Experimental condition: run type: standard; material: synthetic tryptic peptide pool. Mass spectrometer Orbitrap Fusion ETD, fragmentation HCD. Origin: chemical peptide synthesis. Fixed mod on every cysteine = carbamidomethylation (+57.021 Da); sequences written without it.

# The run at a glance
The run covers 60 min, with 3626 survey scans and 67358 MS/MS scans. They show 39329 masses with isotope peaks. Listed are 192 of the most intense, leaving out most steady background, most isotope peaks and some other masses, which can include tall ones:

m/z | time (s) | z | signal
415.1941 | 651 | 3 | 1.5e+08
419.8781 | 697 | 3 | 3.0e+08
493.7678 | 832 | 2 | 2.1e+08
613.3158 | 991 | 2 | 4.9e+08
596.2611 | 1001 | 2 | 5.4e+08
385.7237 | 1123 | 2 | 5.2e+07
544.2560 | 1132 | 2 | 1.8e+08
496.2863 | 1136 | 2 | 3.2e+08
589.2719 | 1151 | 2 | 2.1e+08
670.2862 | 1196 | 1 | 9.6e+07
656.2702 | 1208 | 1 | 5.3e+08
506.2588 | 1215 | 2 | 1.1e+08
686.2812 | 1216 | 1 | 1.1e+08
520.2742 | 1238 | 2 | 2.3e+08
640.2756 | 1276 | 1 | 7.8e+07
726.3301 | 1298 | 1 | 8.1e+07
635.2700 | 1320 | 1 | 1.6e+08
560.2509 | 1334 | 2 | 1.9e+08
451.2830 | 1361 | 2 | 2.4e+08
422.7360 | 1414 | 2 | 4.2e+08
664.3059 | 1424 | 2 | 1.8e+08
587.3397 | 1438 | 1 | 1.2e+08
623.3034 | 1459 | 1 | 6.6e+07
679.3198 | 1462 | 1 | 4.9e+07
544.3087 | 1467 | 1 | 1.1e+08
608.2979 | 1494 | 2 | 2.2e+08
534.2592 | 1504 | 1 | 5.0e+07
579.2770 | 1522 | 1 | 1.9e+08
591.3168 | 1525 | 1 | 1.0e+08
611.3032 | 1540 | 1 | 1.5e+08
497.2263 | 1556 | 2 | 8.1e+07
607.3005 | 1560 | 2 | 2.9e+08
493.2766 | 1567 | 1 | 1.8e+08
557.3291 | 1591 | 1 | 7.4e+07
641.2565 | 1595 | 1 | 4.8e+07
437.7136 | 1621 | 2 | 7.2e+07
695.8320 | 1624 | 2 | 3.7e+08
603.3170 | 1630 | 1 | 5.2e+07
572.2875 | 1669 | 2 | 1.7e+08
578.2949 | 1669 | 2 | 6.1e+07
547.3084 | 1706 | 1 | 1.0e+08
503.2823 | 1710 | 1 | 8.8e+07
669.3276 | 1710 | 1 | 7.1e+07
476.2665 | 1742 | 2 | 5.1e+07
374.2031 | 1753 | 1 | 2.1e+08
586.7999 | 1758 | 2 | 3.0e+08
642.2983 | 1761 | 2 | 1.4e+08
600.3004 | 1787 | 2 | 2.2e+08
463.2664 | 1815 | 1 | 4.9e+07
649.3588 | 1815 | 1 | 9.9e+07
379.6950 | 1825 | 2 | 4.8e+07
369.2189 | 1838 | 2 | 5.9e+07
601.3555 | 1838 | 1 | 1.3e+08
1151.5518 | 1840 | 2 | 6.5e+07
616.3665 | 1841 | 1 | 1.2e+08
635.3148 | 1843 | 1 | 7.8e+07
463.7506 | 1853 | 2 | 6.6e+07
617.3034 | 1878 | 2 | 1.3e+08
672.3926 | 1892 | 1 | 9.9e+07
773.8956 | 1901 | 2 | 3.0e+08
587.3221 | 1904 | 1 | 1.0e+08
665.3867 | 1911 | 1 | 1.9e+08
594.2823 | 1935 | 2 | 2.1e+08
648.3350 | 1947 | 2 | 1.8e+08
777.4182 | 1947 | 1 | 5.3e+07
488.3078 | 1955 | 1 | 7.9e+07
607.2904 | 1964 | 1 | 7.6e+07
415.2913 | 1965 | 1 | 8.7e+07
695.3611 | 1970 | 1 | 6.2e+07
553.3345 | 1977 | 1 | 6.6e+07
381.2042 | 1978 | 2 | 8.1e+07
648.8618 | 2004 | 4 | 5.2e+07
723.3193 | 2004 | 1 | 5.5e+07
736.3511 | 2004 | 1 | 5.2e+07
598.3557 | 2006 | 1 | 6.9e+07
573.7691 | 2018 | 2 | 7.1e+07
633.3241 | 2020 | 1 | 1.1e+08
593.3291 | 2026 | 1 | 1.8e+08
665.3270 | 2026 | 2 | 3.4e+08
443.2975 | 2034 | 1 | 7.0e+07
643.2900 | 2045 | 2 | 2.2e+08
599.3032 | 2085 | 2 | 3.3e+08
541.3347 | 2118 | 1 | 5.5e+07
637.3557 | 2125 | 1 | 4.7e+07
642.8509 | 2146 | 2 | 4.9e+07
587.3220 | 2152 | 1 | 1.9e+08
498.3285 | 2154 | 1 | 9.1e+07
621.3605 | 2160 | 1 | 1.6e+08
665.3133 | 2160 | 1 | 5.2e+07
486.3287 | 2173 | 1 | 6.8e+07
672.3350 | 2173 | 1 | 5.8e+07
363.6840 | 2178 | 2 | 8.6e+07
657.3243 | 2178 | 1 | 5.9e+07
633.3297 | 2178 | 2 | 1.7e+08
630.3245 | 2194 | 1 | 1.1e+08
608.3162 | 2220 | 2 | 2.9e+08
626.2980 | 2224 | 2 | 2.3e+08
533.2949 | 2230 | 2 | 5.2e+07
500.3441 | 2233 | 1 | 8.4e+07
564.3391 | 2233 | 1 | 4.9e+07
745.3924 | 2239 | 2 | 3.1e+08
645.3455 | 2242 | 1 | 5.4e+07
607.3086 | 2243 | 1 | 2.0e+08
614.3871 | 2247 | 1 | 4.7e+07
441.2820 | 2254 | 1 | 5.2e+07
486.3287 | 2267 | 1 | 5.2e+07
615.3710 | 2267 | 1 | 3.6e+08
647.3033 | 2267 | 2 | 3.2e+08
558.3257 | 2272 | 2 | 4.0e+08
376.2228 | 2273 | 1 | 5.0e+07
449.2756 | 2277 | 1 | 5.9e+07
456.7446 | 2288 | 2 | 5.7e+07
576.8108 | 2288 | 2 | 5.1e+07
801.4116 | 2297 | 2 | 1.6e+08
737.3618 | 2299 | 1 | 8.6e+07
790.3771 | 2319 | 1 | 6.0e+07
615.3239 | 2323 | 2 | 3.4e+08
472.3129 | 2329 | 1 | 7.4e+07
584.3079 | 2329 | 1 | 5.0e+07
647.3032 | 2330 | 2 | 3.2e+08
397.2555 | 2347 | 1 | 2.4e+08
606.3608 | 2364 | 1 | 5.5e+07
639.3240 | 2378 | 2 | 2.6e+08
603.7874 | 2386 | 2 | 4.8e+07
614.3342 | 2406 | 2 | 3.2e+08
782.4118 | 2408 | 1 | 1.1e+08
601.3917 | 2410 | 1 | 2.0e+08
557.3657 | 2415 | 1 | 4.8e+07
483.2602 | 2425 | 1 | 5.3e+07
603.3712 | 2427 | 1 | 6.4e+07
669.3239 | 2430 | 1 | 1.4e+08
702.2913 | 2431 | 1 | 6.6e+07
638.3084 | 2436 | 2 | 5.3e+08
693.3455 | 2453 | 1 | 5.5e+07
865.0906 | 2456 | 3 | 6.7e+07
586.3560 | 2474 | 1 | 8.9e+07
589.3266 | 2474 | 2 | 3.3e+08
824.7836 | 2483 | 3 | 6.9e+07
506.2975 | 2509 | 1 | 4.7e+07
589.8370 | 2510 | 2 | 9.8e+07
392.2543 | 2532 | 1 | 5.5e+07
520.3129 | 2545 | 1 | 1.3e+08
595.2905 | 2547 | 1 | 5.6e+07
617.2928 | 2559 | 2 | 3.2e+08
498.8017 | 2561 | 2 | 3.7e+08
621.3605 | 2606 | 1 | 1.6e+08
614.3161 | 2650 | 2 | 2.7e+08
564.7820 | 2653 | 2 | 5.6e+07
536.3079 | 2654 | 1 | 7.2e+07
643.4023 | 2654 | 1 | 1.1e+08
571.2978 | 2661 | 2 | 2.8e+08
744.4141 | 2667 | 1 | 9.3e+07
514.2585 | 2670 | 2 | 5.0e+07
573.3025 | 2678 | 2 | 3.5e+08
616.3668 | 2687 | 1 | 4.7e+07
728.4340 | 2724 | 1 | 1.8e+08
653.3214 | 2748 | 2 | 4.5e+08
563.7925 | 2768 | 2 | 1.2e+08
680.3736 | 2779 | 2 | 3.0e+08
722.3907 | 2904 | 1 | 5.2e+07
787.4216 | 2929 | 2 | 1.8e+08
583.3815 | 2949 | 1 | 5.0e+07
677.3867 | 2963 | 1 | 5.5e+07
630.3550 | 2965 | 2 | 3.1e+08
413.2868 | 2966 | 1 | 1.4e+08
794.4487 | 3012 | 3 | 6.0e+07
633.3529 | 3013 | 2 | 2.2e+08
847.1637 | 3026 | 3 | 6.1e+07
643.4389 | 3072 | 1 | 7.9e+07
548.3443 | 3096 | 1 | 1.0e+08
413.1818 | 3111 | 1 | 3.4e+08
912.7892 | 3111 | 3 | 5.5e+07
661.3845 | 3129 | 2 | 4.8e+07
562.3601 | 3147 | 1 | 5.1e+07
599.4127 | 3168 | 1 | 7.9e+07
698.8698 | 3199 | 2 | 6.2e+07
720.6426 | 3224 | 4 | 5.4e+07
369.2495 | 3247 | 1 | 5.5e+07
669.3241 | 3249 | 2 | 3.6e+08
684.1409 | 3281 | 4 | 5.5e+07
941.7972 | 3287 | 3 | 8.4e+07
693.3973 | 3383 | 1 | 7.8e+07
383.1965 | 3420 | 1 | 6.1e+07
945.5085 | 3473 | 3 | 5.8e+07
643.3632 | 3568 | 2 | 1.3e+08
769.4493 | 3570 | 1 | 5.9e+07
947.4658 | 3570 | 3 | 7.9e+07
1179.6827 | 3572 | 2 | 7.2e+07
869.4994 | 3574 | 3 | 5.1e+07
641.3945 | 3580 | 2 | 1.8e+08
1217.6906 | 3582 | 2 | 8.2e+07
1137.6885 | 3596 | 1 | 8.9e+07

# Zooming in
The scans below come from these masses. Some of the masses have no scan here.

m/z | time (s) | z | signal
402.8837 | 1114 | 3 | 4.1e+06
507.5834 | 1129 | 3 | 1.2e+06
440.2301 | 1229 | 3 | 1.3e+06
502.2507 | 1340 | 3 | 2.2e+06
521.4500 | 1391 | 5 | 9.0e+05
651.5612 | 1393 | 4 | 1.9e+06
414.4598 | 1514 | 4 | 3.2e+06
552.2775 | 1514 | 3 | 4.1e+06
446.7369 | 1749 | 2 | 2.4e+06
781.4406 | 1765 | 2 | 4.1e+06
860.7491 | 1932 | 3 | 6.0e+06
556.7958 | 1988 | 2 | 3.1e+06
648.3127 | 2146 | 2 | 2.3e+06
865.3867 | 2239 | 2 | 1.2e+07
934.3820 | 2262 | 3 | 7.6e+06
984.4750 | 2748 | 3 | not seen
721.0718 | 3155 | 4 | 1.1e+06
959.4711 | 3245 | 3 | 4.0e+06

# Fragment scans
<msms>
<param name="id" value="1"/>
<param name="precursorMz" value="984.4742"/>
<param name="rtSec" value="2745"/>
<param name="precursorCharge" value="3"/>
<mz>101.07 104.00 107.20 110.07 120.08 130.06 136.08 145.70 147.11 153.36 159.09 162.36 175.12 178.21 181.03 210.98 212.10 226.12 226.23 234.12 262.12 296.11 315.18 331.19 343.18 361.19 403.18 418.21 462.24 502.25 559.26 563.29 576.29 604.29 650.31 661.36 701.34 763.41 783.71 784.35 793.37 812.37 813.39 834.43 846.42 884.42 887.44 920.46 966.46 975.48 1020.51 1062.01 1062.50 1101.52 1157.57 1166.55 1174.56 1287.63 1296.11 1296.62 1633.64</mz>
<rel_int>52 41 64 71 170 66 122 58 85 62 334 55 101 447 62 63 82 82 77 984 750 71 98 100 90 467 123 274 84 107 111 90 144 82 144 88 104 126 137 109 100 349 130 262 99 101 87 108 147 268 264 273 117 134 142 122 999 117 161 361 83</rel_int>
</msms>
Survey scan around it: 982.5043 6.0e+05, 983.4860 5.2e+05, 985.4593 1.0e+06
Explained peaks:
y1 +K: 147.11
y3 +WE: 462.24
y4 +T: 563.29
y5 +S: 650.31
y6 +L: 763.41
y7 +A: 834.43
y8 +W: 1020.51
y9 +H: 1157.57
y18++: 1062.01
y20++ +PQ: 1174.56
y22++ +GW: 1296.11
b2 +NF: 262.12
b3 +V: 361.19
b4 +G: 418.21
b5 +W: 604.29
b6 +P: 701.34
b17++: 966.46
y2-NH3++: 130.06
y8-NH3++: 502.25
b3-H2O: 343.18
b7-NH3: 812.37
a2: 234.12
a5: 576.29
internal PN: 212.10
internal PQ: 226.12
internal WPQF: 559.26
immonium Q: 101.07
immonium H: 110.07
immonium F: 120.08
immonium W: 159.09
y18++ isotope: 1062.50
y22++ isotope: 1296.62
Assignment: NFVGWPQFSSHQPNPAHWALSTWEK
Certainty: 0.99
Could also be: none

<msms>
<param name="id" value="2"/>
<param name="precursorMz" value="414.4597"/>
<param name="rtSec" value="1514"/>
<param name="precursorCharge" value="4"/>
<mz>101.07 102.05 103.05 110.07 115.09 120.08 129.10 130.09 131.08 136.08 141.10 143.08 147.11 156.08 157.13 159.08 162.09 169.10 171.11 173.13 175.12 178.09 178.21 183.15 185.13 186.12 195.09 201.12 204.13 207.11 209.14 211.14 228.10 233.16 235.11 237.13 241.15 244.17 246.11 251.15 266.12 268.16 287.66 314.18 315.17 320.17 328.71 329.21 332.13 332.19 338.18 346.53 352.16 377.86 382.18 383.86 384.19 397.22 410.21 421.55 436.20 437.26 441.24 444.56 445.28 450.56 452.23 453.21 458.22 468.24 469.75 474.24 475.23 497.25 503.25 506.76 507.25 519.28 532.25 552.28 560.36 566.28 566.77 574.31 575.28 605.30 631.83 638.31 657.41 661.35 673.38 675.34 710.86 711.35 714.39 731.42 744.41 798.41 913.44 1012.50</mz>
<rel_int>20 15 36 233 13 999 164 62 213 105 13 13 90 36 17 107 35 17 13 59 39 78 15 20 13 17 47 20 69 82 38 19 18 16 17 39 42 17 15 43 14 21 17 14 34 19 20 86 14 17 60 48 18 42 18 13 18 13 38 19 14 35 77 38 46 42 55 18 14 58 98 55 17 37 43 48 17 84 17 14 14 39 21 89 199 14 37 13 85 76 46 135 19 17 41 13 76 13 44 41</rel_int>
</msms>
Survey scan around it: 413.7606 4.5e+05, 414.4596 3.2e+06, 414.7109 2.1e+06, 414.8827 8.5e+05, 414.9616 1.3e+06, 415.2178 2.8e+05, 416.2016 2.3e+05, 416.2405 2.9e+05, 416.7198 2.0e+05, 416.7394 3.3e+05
Explained peaks:
y1 +K: 147.11
y2 +G: 204.13
y3 +Q: 332.19
y4 +L: 445.28
y6 +SE: 661.35
y7 +H: 798.41
y8 +D: 913.44
y9 +V: 1012.50
y9++: 506.76
y10++ +H: 575.28
y10+++: 383.86
y11++ +L: 631.83
y11+++: 421.55
y12++ +S: 675.34
y12+++: 450.56
y12++++: 338.18
y13++ +A: 710.86
y13+++: 474.24
y14+++ +S: 503.25
b2 +FS: 235.11
y1-H2O: 129.10
y1-NH3: 130.09
y2-H2O: 186.12
y3-H2O: 314.18
y3-NH3: 315.17
y10-H2O++: 566.28
y10-NH3++: 566.77
b10-H2O++: 532.25
a2: 207.11
prec-NH3++++: 410.21
prec+++: 552.28
internal SA-CO: 131.08
internal SA: 159.08
internal SL-CO: 173.13
internal SL: 201.12
internal HV-CO: 209.14
internal SAS-H2O: 228.10
internal HV: 237.13
internal SAS: 246.11
internal LH: 251.15
internal HVD: 352.16
internal SELQ: 458.22
immonium Q: 101.07
immonium E: 102.05
immonium H: 110.07
immonium F: 120.08
y10+++ isotope: 384.19
y9++ isotope: 507.25
Assignment: FSASLHVDHSELQGK
Certainty: 0.99
Could also be: none

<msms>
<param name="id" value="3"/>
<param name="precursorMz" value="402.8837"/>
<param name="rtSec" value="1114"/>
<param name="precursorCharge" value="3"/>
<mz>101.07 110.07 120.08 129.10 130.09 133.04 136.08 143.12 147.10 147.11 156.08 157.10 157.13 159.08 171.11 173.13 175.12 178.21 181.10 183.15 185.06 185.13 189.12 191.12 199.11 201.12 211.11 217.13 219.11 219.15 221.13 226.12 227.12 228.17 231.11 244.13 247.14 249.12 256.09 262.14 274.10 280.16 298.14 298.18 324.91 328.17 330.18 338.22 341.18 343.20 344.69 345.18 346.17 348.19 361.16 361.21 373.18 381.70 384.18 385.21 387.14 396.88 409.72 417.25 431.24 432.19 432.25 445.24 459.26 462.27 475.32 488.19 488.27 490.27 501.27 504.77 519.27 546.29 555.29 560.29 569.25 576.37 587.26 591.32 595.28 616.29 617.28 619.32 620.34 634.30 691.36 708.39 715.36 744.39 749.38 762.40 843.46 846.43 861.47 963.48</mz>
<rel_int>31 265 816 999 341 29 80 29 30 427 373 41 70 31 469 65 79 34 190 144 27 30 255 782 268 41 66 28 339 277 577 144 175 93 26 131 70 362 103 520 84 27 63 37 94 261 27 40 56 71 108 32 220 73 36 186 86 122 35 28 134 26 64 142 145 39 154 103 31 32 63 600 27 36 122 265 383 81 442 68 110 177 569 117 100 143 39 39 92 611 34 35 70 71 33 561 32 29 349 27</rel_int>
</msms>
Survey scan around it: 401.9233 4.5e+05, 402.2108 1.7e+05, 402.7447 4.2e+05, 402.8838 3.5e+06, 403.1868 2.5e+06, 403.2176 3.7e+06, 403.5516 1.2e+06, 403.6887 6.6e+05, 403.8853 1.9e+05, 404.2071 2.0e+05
Explained peaks:
y1 +K: 147.11
y2 +D: 262.14
y3 +V: 361.21
y4 +A: 432.25
y5 +S: 519.27
y6 +D: 634.30
y7 +K: 762.40
y7++: 381.70
y8 +V: 861.47
y8++: 431.24
y9++ +F: 504.77
y10++ +T: 555.29
b2 +PT: 199.11
b3 +F: 346.17
b4 +V: 445.24
b6++ +KD: 344.69
b8 +SA: 846.43
y1-H2O: 129.10
y1-NH3: 130.09
y2-H2O: 244.13
y3-H2O: 343.20
y5-H2O: 501.27
y6-H2O: 616.29
y7-H2O: 744.39
y8-H2O: 843.46
y10-H2O++: 546.29
b2-H2O: 181.10
b3-H2O: 328.17
a2: 171.11
a4: 417.25
prec-H2O+++: 396.88
internal SA: 159.08
internal FV-CO: 219.15
internal TF-CO: 221.13
internal VK: 228.17
internal TF-H2O: 231.11
internal FV: 247.14
internal TF: 249.12
internal DSA-H2O: 256.09
internal DSA: 274.10
internal TFV-H2O: 330.18
internal TFV: 348.19
internal DSAV: 373.18
internal FVKD: 490.27
immonium F: 120.08
Assignment: PTFVKDSAVDK
Certainty: 0.99
Could also be: none

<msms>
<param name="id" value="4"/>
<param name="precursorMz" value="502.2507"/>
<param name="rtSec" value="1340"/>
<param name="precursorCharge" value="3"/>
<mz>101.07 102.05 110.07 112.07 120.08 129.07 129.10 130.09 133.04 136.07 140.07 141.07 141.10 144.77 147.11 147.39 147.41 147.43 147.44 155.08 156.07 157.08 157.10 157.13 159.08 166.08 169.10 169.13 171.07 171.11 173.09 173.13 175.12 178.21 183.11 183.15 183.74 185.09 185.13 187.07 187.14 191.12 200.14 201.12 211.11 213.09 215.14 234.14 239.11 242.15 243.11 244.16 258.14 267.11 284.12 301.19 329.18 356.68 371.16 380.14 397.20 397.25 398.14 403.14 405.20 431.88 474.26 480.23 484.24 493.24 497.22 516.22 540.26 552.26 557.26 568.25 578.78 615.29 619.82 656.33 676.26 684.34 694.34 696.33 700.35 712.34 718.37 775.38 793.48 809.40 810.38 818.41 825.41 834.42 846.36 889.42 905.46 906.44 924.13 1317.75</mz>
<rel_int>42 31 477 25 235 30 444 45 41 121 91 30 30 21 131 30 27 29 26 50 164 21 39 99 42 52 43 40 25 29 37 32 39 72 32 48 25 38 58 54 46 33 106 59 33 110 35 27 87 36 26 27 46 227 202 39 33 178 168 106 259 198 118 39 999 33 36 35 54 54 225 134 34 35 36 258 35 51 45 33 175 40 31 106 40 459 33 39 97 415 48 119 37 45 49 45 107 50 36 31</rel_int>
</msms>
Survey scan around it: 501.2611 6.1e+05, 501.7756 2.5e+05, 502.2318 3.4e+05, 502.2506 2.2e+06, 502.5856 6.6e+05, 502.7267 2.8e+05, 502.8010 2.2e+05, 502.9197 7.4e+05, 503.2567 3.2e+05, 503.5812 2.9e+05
Explained peaks:
y1 +H: 156.07
y2 +S: 243.11
y3 +C: 403.14
y4 +I: 516.22
y5 +V: 615.29
y6 +P: 712.34
y6++: 356.68
y7 +P: 809.40
y7++: 405.20
y11++: 619.82
y12++ +E: 684.34
b2 +HE: 267.11
b3 +M: 398.14
b4 +V: 497.22
b5 +A: 568.25
b6 +K: 696.33
b7++ +P: 397.20
y6-H2O: 694.34
b3-H2O: 380.14
b7-H2O: 775.38
a2: 239.11
a5: 540.26
internal VA: 171.11
internal AK: 200.14
internal PVICS: 557.26
immonium E: 102.05
immonium H: 110.07
immonium C(cam): 133.04
y1 isotope: 157.08
Assignment: HEMVAKPPVICSH
Certainty: 0.99
Could also be: none

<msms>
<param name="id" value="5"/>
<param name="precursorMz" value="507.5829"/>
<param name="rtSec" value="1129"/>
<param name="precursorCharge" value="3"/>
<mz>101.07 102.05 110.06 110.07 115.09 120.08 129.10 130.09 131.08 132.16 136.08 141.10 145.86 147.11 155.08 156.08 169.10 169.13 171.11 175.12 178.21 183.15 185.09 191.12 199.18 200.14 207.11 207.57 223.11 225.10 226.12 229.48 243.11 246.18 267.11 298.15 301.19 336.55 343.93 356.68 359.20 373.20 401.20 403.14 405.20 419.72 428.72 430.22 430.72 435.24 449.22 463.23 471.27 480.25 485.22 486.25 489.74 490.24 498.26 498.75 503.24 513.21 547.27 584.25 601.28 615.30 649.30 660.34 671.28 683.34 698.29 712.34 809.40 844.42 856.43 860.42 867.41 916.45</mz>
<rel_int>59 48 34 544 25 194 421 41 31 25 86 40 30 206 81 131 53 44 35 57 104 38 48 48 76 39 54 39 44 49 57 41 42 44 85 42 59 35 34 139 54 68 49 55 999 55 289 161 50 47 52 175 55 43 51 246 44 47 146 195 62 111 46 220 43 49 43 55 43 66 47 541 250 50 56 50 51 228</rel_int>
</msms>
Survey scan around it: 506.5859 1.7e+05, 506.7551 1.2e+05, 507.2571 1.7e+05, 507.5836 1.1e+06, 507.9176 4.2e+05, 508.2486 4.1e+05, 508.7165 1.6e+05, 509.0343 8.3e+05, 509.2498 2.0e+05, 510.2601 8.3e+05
Relative to scan 4, the neutral mass is about 16.00 Da heavier. Shared peaks include scan 4's b2, y1, y2, y3 and y5. Shifted by that mass, divided by the ion's charge: scan 4's b4 to 513.21, b5 to 584.25, b6 to 712.34, b7++ to 405.20.
Explained peaks:
y1 +H: 156.08
y2 +S: 243.11
y3 +C: 403.14
y5 +VI: 615.30
b2 +HE: 267.11
b3++ +M[Oxidation]: 207.57
b4 +V: 513.21
b5 +A: 584.25
b6 +K: 712.34
b6++: 356.68
b7 +P: 809.40
b7++: 405.20
b12++: 683.34
y2-H2O: 225.10
b4-CH4SO: 449.22
a4: 485.22
prec-CH4SO+++: 486.25
internal VA: 171.11
internal AK: 200.14
immonium E: 102.05
immonium H: 110.07
Assignment: HEM[Oxidation]VAKPPVICSH
Certainty: 0.99
Could also be: none

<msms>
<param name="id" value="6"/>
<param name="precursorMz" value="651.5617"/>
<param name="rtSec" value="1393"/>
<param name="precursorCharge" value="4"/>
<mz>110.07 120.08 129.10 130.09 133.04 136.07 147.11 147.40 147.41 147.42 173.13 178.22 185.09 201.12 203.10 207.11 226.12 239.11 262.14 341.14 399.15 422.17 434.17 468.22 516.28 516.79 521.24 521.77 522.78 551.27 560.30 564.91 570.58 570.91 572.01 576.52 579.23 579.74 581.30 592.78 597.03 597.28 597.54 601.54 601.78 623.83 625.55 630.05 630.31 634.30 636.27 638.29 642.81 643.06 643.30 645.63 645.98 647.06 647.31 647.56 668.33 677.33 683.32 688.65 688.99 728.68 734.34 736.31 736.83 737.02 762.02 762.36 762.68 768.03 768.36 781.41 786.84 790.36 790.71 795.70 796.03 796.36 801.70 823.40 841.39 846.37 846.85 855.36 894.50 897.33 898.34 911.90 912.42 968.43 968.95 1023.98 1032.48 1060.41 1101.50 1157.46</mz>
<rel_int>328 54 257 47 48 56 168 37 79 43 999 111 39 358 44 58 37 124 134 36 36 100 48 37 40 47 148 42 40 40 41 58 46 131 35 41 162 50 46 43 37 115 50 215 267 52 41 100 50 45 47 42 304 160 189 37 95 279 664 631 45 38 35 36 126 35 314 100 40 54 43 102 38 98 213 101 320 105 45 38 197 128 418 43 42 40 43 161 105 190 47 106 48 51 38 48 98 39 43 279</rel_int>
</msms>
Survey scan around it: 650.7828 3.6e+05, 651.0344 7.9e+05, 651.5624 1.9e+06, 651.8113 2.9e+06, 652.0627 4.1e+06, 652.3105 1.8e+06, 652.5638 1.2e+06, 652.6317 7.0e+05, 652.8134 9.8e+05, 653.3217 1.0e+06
Explained peaks:
y1 +K: 147.11
y2 +D: 262.14
y3 +C: 422.17
y4 +V: 521.24
y5 +D: 636.27
y7 +TC: 897.33
y8 +Y: 1060.41
y9 +P: 1157.46
y9++: 579.23
y12++ +GEK: 736.31
y13++ +T: 786.84
y14++ +H: 855.36
y14+++: 570.58
y15++ +I: 911.90
y16++ +I: 968.43
y16+++: 645.98
y17++ +Q: 1032.48
y17+++: 688.65
y18+++ +H: 734.34
y19+++ +T: 768.03
y20+++ +T: 801.70
y20++++: 601.54
b2 +SL: 201.12
b6: 668.33
b7 +I: 781.41
b8 +I: 894.50
b9++ +H: 516.28
y1-H2O: 129.10
y1-NH3: 130.09
y14-H2O++: 846.37
y14-NH3++: 846.85
y17-NH3++: 1023.98
a2: 173.13
prec-H2O++++: 647.06
prec-NH3++++: 647.31
internal TT-H2O: 185.09
internal TT: 203.10
internal TH: 239.11
internal TTHQ: 468.22
immonium H: 110.07
immonium C(cam): 133.04
immonium Y: 136.07
b9++ isotope: 516.79
y20++++ isotope: 601.78
prec-NH3++++ isotope: 647.56
y19+++ isotope: 768.36
y7 isotope: 898.34
y16++ isotope: 968.95
Assignment: SLTTHQIIHTGEKPYTCDVCDK
Certainty: 0.99
Could also be: none

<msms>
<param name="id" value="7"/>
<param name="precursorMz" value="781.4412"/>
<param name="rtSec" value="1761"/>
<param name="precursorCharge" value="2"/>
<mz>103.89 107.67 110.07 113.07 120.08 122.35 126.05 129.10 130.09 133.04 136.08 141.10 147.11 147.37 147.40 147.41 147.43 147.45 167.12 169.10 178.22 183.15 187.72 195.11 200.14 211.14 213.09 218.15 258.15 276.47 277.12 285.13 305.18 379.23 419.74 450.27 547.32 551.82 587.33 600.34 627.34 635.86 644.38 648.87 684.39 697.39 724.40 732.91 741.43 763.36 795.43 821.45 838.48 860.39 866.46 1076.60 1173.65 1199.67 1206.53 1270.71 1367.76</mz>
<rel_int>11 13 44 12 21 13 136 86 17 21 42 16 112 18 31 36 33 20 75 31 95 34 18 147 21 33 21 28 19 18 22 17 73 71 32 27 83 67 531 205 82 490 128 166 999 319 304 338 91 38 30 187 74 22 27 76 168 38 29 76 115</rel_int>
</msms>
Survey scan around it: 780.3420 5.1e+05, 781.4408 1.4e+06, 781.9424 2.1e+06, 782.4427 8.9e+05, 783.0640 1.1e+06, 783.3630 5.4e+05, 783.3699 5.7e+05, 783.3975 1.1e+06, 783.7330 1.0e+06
Explained peaks:
y1 +K: 147.11
y2 +A: 218.15
y3 +S: 305.18
y7: 627.34
y8 +P: 724.40
y9 +P: 821.45
y12 +LAA: 1076.60
y13 +P: 1173.65
y13++: 587.33
y14 +P: 1270.71
y14++: 635.86
y15 +P: 1367.76
y15++: 684.39
y16++ +P: 732.91
b2 +PP: 195.11
b8: 741.43
b9 +P: 838.48
y1-H2O: 129.10
y1-NH3: 130.09
y2-H2O: 200.14
a2: 167.12
internal AP-CO: 141.10
internal AP: 169.10
internal PL-CO: 183.15
internal PL: 211.14
internal PPLA: 379.23
internal PPLAA: 450.27
internal PPPLAA: 547.32
Assignment: PPPPPLAAPPPPGASAK
Certainty: 0.99
Could also be: none

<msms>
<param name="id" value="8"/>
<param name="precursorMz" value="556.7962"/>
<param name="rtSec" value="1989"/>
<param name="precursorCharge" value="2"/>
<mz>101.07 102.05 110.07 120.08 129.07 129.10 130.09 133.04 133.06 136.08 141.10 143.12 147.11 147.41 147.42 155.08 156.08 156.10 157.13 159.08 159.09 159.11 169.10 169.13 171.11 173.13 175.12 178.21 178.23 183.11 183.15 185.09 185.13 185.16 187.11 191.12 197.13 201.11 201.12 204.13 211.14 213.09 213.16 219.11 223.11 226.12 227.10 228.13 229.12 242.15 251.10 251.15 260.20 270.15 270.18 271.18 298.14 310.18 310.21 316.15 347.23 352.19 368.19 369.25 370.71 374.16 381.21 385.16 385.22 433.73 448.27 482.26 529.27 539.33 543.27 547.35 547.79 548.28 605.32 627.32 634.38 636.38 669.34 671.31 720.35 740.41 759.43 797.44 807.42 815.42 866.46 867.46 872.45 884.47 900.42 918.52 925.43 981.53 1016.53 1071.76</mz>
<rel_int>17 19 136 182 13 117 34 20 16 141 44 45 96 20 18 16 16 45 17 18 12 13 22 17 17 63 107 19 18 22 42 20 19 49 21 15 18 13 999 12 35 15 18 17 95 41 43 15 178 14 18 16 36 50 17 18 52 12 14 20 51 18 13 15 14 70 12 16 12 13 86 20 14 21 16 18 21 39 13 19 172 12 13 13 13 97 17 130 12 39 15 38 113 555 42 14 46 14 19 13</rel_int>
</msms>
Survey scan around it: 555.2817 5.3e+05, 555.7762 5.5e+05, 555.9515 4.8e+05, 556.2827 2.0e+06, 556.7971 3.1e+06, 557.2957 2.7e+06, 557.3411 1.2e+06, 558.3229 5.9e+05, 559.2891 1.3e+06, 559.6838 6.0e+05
Explained peaks:
y1 +K: 147.11
y2 +L: 260.20
y3 +S: 347.23
y4 +T: 448.27
y5 +V: 547.35
y6 +S: 634.38
y7 +Y: 797.44
y8 +S: 884.47
b2 +DI: 229.12
b3 +S: 316.15
y1-H2O: 129.10
y1-NH3: 130.09
y8-H2O: 866.46
y8-H2O++: 433.73
b3-H2O: 298.14
a2: 201.12
prec-H2O++: 547.79
prec-NH3++: 548.28
internal SV-CO: 159.11
internal SV-H2O: 169.10
internal SV: 187.11
internal SY-CO: 223.11
internal SY: 251.10
immonium Y: 136.08
Assignment: DISYSVTSLK
Certainty: 0.99
Could also be: none

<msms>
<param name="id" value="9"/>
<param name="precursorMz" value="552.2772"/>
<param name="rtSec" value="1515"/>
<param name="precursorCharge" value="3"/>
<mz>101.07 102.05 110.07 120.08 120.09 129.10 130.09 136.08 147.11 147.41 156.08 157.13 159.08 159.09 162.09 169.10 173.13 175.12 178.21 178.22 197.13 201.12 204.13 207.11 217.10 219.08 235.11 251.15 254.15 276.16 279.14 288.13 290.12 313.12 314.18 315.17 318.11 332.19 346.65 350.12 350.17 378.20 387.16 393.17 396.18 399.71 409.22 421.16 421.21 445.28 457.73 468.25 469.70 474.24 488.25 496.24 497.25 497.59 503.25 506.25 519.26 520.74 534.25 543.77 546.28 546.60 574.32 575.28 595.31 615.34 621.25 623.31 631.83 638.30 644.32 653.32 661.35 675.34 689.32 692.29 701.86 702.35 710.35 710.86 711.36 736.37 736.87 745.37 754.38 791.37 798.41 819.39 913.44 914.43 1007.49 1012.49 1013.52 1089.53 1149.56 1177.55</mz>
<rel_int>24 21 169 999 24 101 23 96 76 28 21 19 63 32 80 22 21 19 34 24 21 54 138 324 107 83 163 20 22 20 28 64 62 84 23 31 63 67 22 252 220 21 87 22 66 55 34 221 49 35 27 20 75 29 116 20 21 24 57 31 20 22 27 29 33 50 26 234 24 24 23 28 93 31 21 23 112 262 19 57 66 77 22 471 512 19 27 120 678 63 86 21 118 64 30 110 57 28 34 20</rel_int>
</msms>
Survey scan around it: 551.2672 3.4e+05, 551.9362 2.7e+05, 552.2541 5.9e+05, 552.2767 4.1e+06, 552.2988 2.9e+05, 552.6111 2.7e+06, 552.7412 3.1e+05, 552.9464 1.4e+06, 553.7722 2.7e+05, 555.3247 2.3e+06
Same neutral mass as scan 2, at another charge and at about the same time. The peaks in common include that scan's y8, y9, y10++, y11++, y12++, y13++, y13+++ and y14+++.
Explained peaks:
y1 +K: 147.11
y2 +G: 204.13
y3 +Q: 332.19
y4 +L: 445.28
y5 +E: 574.32
y6 +S: 661.35
y7 +H: 798.41
y7++: 399.71
y8 +D: 913.44
y9 +V: 1012.49
y10 +H: 1149.56
y10++: 575.28
y11++ +L: 631.83
y12++ +S: 675.34
y13++ +A: 710.86
y13+++: 474.24
y14++ +S: 754.38
y14+++: 503.25
b2 +FS: 235.11
y1-H2O: 129.10
y1-NH3: 130.09
y3-H2O: 314.18
y3-NH3: 315.17
y6-NH3: 644.32
y11-NH3++: 623.31
y13-H2O++: 701.86
y13-NH3++: 702.35
y14-H2O++: 745.37
b2-H2O: 217.10
b3-H2O: 288.13
b5-H2O: 488.25
b12-H2O++: 653.32
a2: 207.11
prec-H2O+++: 546.28
prec-NH3+++: 546.60
internal SA: 159.08
internal SL-CO: 173.13
internal SL: 201.12
internal LH: 251.15
internal ASLH: 409.22
immonium Q: 101.07
immonium E: 102.05
immonium H: 110.07
immonium F: 120.08
y13++ isotope: 711.36
y8 isotope: 914.43
Assignment: FSASLHVDHSELQGK
Certainty: 0.99
Could also be: none

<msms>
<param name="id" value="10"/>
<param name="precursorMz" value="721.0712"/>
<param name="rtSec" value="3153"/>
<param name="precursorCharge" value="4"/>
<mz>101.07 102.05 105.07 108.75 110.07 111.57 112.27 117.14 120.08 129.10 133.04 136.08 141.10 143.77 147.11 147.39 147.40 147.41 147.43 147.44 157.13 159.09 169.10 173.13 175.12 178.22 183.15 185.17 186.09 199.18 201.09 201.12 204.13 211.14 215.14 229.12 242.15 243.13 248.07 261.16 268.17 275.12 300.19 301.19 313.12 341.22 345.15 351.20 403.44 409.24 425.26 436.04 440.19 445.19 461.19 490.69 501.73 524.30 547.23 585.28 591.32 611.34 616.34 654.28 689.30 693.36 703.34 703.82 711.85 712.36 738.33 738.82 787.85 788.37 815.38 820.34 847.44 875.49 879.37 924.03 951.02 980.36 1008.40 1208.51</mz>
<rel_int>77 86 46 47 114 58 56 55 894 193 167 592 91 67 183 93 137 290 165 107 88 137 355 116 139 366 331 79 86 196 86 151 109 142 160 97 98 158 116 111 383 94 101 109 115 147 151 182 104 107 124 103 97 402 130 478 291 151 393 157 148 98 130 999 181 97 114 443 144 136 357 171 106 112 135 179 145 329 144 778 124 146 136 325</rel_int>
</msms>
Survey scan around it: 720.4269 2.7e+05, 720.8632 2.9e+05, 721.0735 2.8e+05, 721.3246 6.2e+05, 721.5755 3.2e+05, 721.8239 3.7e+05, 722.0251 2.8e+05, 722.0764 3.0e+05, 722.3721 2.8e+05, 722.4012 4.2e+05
Explained peaks:
y1 +K: 147.11
y2 +G: 204.13
y3 +F: 351.20
y5 +SM[Oxidation]: 585.28
y7 +FM[Oxidation]: 879.37
y7++: 440.19
y8 +E: 1008.40
y10 +AE: 1208.51
y13++ +PAV: 738.33
b2 +HH: 275.12
b4 +EG: 461.19
b6 +VE: 689.30
b6++: 345.15
b7 +M: 820.34
b8 +C: 980.36
b8++: 490.69
b9++ +L: 547.23
b11++ +VD: 654.28
b12++ +V: 703.82
b14++ +PA: 787.85
y1-H2O: 129.10
y7-CH4SO: 815.38
internal AVA: 242.15
internal VPA: 268.17
immonium E: 102.05
immonium H: 110.07
immonium F: 120.08
immonium C(cam): 133.04
y13++ isotope: 738.82
Assignment: HHEGVEMCLVDVPAVAEEFM[Oxidation]SM[Oxidation]FGK
Certainty: 0.99
Could also be: none

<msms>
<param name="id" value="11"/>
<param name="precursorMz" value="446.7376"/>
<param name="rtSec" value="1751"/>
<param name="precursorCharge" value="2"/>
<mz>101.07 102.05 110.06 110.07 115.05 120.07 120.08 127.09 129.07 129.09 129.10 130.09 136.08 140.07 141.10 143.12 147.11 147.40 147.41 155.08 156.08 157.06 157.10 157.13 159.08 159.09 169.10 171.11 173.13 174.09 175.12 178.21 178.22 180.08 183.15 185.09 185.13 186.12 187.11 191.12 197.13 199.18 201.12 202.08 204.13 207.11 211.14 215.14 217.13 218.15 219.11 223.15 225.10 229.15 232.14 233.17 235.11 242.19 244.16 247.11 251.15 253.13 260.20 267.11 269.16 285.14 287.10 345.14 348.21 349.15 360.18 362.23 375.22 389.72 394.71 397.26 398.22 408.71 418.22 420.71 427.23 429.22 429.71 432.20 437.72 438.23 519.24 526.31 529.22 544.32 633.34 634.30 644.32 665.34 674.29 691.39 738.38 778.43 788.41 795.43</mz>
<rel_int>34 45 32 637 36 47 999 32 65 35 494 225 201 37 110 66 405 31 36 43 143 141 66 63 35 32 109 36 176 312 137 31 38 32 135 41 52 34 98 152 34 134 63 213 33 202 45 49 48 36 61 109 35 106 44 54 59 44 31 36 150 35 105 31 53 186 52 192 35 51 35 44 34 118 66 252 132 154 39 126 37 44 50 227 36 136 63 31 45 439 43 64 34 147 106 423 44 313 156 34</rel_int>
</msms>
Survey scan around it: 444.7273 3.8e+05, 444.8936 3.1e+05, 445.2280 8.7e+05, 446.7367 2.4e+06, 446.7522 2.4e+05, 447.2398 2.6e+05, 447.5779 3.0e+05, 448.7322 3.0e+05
Explained peaks:
y1 +K: 147.11
y2 +I: 260.20
y3 +H: 397.26
y4 +F: 544.32
y5 +F: 691.39
y6 +S: 778.43
y6++: 389.72
b2 +NS: 202.08
b3 +F: 349.15
y1-H2O: 129.10
y1-NH3: 130.09
y2-H2O: 242.19
y4-H2O: 526.31
a2: 174.09
prec-NH3++: 438.23
internal SF-CO: 207.11
internal HI-CO: 223.15
internal SF: 235.11
internal HI: 251.15
internal FH: 285.14
internal FHI: 398.22
internal FFH: 432.20
internal SFFH: 519.24
immonium H: 110.07
immonium F: 120.08
Assignment: NSFFHIK
Certainty: 0.99
Could also be: none

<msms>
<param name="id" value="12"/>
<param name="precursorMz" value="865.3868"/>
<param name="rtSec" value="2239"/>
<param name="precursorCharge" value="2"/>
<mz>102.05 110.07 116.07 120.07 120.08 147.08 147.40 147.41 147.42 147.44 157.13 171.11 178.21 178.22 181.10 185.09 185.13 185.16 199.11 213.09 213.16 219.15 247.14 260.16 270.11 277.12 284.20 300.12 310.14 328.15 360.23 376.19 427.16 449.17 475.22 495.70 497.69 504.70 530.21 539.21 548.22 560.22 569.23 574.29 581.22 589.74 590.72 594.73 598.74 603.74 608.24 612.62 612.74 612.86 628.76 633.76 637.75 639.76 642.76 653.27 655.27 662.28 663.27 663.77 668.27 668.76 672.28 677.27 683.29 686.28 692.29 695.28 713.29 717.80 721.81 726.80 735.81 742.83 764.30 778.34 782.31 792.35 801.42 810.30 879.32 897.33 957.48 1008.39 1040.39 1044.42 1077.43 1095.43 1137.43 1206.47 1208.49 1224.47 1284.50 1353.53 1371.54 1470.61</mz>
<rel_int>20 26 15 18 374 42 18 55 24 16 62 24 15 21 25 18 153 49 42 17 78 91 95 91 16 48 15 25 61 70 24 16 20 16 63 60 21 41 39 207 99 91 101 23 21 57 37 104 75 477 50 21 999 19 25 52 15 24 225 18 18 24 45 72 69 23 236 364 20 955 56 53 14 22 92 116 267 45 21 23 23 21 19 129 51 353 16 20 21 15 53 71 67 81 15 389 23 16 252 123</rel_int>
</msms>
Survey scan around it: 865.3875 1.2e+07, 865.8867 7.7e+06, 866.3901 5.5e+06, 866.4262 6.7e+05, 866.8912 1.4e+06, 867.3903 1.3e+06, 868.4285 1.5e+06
Explained peaks:
y2 +AG: 147.08
y3 +L: 260.16
b2 +SP: 185.09
b3 +D: 300.12
b6 +GNH: 608.24
b7 +S: 695.28
b8 +S: 782.31
b9 +D: 897.33
b9++: 449.17
b10++ +P: 497.69
b11 +T: 1095.43
b11++: 548.22
b12 +E: 1224.47
b12++: 612.74
b13 +F: 1371.54
b13++: 686.28
b14 +V: 1470.61
b14++: 735.81
b15++ +L: 792.35
b7-H2O: 677.27
b8-H2O: 764.30
b9-H2O: 879.32
b11-H2O: 1077.43
b11-H2O++: 539.21
b12-H2O: 1206.47
b12-H2O++: 603.74
b13-H2O: 1353.53
b14-H2O++: 726.80
internal LA-CO: 157.13
internal PT-CO: 171.11
internal PT-H2O: 181.10
internal LA: 185.13
internal VL-CO: 185.16
internal PT: 199.11
internal PD: 213.09
internal VL: 213.16
internal FV-CO: 219.15
internal FV: 247.14
internal PDG: 270.11
internal EF: 277.12
internal VLA: 284.20
internal PTE-H2O: 310.14
internal PTE: 328.15
internal FVL: 360.23
internal EFV: 376.19
internal HSSD: 427.16
internal PTEF: 475.22
internal PTEFV: 574.29
immonium E: 102.05
immonium H: 110.07
immonium F: 120.08
Assignment: SPDGNHSSDPTEFVLAG
Certainty: 0.99
Could also be: none

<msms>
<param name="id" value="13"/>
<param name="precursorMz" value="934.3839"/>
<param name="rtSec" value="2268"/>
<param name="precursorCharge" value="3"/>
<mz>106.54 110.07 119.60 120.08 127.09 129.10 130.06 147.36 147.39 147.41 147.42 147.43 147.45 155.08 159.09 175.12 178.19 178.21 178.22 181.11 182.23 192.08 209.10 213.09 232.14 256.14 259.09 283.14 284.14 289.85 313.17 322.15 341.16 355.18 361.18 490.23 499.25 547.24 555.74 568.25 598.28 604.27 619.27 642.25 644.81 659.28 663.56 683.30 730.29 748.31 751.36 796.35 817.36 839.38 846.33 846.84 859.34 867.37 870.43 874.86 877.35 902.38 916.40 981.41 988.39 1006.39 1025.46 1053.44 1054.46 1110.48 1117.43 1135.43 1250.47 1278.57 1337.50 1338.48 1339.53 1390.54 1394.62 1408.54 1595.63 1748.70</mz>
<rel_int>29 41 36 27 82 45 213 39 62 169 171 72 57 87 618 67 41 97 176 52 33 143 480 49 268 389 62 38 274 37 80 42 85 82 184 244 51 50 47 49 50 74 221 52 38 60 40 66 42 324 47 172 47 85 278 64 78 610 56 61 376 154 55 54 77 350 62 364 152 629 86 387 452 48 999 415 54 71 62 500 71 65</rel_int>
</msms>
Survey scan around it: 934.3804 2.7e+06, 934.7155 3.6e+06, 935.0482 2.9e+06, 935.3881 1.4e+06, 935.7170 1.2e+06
Explained peaks:
y1 +R: 175.12
y2 +G: 232.14
y3 +E: 361.18
y4 +E: 490.23
y5 +E: 619.27
y6 +E: 748.31
y7 +E: 877.35
y8 +E: 1006.39
y9 +E: 1135.43
y10 +D: 1250.47
y11 +S: 1337.50
y12 +A: 1408.54
y14++ +PW: 846.33
y15 +G: 1748.70
y15++: 874.86
y20++: 1117.43
b2 +AH: 209.10
b5 +PDF: 568.25
b8 +NGG: 796.35
b9 +A: 867.37
b10 +W: 1053.44
b11 +G: 1110.48
b11++: 555.74
b12++ +P: 604.27
y6-H2O: 730.29
y7-H2O: 859.34
y8-H2O: 988.39
y12-H2O: 1390.54
b11-NH3++: 547.24
a2: 181.11
a9: 839.38
a10: 1025.46
internal GP-CO: 127.09
internal GP: 155.08
internal PD: 213.09
internal PW-CO: 256.14
internal EE: 259.09
internal PW: 284.14
internal WGP: 341.16
internal PWA: 355.18
immonium H: 110.07
immonium F: 120.08
immonium W: 159.09
y14++ isotope: 846.84
b10 isotope: 1054.46
y11 isotope: 1338.48
Assignment: AHPDFNGGAWGPWASDEEEEEEEGR
Certainty: 0.99
Could also be: none

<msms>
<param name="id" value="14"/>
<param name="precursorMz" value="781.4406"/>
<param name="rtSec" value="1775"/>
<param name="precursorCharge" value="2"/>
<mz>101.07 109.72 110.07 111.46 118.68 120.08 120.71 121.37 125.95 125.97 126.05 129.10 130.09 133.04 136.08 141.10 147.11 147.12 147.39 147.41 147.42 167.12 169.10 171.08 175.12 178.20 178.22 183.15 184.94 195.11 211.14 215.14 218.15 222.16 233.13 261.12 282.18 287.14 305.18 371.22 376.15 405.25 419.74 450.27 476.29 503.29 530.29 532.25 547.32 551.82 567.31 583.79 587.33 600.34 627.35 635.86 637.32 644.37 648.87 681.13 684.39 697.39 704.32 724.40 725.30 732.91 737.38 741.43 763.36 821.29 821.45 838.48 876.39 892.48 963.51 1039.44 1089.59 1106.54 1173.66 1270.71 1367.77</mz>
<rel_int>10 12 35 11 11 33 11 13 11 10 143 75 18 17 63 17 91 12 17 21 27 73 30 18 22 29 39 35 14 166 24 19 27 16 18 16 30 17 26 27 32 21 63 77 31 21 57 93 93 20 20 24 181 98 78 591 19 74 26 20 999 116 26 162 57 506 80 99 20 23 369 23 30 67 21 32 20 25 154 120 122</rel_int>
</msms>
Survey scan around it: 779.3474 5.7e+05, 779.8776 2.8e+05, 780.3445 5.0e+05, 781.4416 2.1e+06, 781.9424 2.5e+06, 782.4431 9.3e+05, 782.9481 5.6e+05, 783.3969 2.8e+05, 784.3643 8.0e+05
Same precursor as scan 7 and at about the same time. Shared peaks include that scan's y9, y13, y13++, y14, y14++, y15, y15++ and y16++.
Explained peaks:
y1 +K: 147.11
y2 +A: 218.15
y3 +S: 305.18
y6 +PGA: 530.29
y7 +P: 627.35
y8 +P: 724.40
y9 +P: 821.45
y10 +A: 892.48
y13 +PLA: 1173.66
y13++: 587.33
y14 +P: 1270.71
y14++: 635.86
y15 +P: 1367.77
y15++: 684.39
y16++ +P: 732.91
b2 +PP: 195.11
b8: 741.43
b9 +P: 838.48
y1-H2O: 129.10
y1-NH3: 130.09
a2: 167.12
internal AP-CO: 141.10
internal AP: 169.10
internal PL-CO: 183.15
internal PL: 211.14
internal PLA: 282.18
internal GASA: 287.14
internal PPPL: 405.25
internal PPLAA: 450.27
internal PPPLA: 476.29
internal PPPLAA: 547.32
Assignment: PPPPPLAAPPPPGASAK
Certainty: 0.99
Could also be: none

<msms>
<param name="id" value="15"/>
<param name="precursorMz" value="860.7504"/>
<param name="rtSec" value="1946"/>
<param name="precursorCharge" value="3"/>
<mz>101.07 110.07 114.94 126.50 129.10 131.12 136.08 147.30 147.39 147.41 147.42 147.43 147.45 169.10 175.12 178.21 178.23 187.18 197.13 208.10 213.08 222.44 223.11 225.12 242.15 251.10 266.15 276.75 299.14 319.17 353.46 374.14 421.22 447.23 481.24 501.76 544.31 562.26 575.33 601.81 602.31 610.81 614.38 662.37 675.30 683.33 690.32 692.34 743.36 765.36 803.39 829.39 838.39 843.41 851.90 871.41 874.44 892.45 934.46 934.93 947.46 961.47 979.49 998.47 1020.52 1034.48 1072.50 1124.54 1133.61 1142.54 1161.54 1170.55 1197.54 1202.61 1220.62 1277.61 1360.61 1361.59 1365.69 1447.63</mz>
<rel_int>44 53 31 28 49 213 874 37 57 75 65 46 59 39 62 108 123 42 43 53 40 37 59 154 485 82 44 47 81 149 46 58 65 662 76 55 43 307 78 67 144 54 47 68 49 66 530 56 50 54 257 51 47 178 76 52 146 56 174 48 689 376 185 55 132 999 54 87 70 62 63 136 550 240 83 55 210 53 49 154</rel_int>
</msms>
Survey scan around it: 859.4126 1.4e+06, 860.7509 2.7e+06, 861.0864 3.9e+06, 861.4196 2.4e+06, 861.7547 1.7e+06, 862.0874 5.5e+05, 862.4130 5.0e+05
Explained peaks:
y1 +R: 175.12
y3 +GS: 319.17
y5 +GA: 447.23
y6 +D: 562.26
y7 +Q: 690.32
y8 +L: 803.39
y10 +SG: 947.46
y11 +S: 1034.48
y12 +Y: 1197.54
y13 +Y: 1360.61
y14 +S: 1447.63
b2 +LQ: 242.15
b5 +PVH: 575.33
b6 +S: 662.37
b10: 1020.52
b11 +L: 1133.61
b12 +S: 1220.62
b12++: 610.81
b13++ +Y: 692.34
y9-NH3: 843.41
y23-NH3++: 1161.54
b2-NH3: 225.12
b8-NH3: 829.39
b10-H2O++: 501.76
b12-H2O: 1202.61
b12-H2O++: 601.81
b12-NH3++: 602.31
b13-H2O: 1365.69
b13-H2O++: 683.33
b14-NH3++: 765.36
b16-H2O++: 851.90
internal PV: 197.13
internal SY-CO: 223.11
internal SY: 251.10
internal PVHS: 421.22
immonium Q: 101.07
immonium H: 110.07
immonium Y: 136.08
Assignment: LQPVHSPSSSLSYYSSGLQDGAGSR
Certainty: 0.99
Could also be: none

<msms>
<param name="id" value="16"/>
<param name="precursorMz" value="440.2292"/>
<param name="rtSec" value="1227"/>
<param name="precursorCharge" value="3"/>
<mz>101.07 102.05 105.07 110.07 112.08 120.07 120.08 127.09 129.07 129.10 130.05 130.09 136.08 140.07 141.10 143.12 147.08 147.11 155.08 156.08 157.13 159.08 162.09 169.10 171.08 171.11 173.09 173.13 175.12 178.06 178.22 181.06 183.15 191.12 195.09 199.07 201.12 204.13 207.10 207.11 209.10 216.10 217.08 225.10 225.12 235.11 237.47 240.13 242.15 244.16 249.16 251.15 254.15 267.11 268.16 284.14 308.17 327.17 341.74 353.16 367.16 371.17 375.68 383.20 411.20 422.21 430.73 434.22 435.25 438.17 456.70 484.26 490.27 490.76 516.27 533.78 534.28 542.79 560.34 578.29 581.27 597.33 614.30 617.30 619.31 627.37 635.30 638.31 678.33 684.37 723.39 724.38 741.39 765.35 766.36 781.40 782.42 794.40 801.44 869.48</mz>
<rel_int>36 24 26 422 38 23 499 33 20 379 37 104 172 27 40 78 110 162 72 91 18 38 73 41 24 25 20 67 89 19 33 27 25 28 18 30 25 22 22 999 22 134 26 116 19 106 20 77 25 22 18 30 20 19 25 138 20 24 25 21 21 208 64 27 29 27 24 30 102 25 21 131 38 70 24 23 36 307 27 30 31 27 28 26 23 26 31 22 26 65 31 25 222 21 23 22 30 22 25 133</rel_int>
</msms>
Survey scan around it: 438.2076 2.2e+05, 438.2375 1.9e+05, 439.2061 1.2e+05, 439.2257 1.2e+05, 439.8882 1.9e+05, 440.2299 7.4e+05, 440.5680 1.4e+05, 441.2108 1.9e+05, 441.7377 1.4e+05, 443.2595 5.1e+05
Explained peaks:
y1 +Q: 147.08
y2 +H: 284.14
y3 +S: 371.17
y4 +I: 484.26
y5 +L: 597.33
y6 +S: 684.37
y7 +G: 741.39
y8 +K: 869.48
y8++: 435.25
y10++ +SQ: 542.79
b2 +SF: 235.11
b5 +SQK: 578.29
b6 +G: 635.30
y1-H2O: 129.07
y1-NH3: 130.05
y2-NH3: 267.11
y3-H2O: 353.16
y7-H2O: 723.39
y9-H2O++: 490.27
y9-NH3++: 490.76
y10-H2O++: 533.78
y10-NH3++: 534.28
b6-H2O: 617.30
a2: 207.11
prec-H2O+++: 434.22
internal SL-CO: 173.13
internal SL: 201.12
internal SQ: 216.10
internal SH: 225.10
immonium Q: 101.07
immonium H: 110.07
immonium F: 120.08
Assignment: SFSQKGSLISHQ
Certainty: 0.99
Could also be: none

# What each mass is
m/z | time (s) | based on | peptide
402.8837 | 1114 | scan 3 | PTFVKDSAVDK
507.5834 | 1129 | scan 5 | HEM[Oxidation]VAKPPVICSH
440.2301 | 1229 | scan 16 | SFSQKGSLISHQ
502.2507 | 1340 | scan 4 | HEMVAKPPVICSH
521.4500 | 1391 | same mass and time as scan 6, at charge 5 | SLTTHQIIHTGEKPYTCDVCDK
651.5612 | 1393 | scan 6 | SLTTHQIIHTGEKPYTCDVCDK
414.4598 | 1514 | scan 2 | FSASLHVDHSELQGK
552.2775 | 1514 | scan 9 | FSASLHVDHSELQGK
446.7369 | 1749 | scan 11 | NSFFHIK
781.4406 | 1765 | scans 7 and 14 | PPPPPLAAPPPPGASAK
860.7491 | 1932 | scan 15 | LQPVHSPSSSLSYYSSGLQDGAGSR
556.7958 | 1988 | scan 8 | DISYSVTSLK
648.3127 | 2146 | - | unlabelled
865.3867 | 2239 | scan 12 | SPDGNHSSDPTEFVLAG
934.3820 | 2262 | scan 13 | AHPDFNGGAWGPWASDEEEEEEEGR
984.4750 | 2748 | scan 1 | NFVGWPQFSSHQPNPAHWALSTWEK
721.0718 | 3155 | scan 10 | HHEGVEMCLVDVPAVAEEFM[Oxidation]SM[Oxidation]FGK
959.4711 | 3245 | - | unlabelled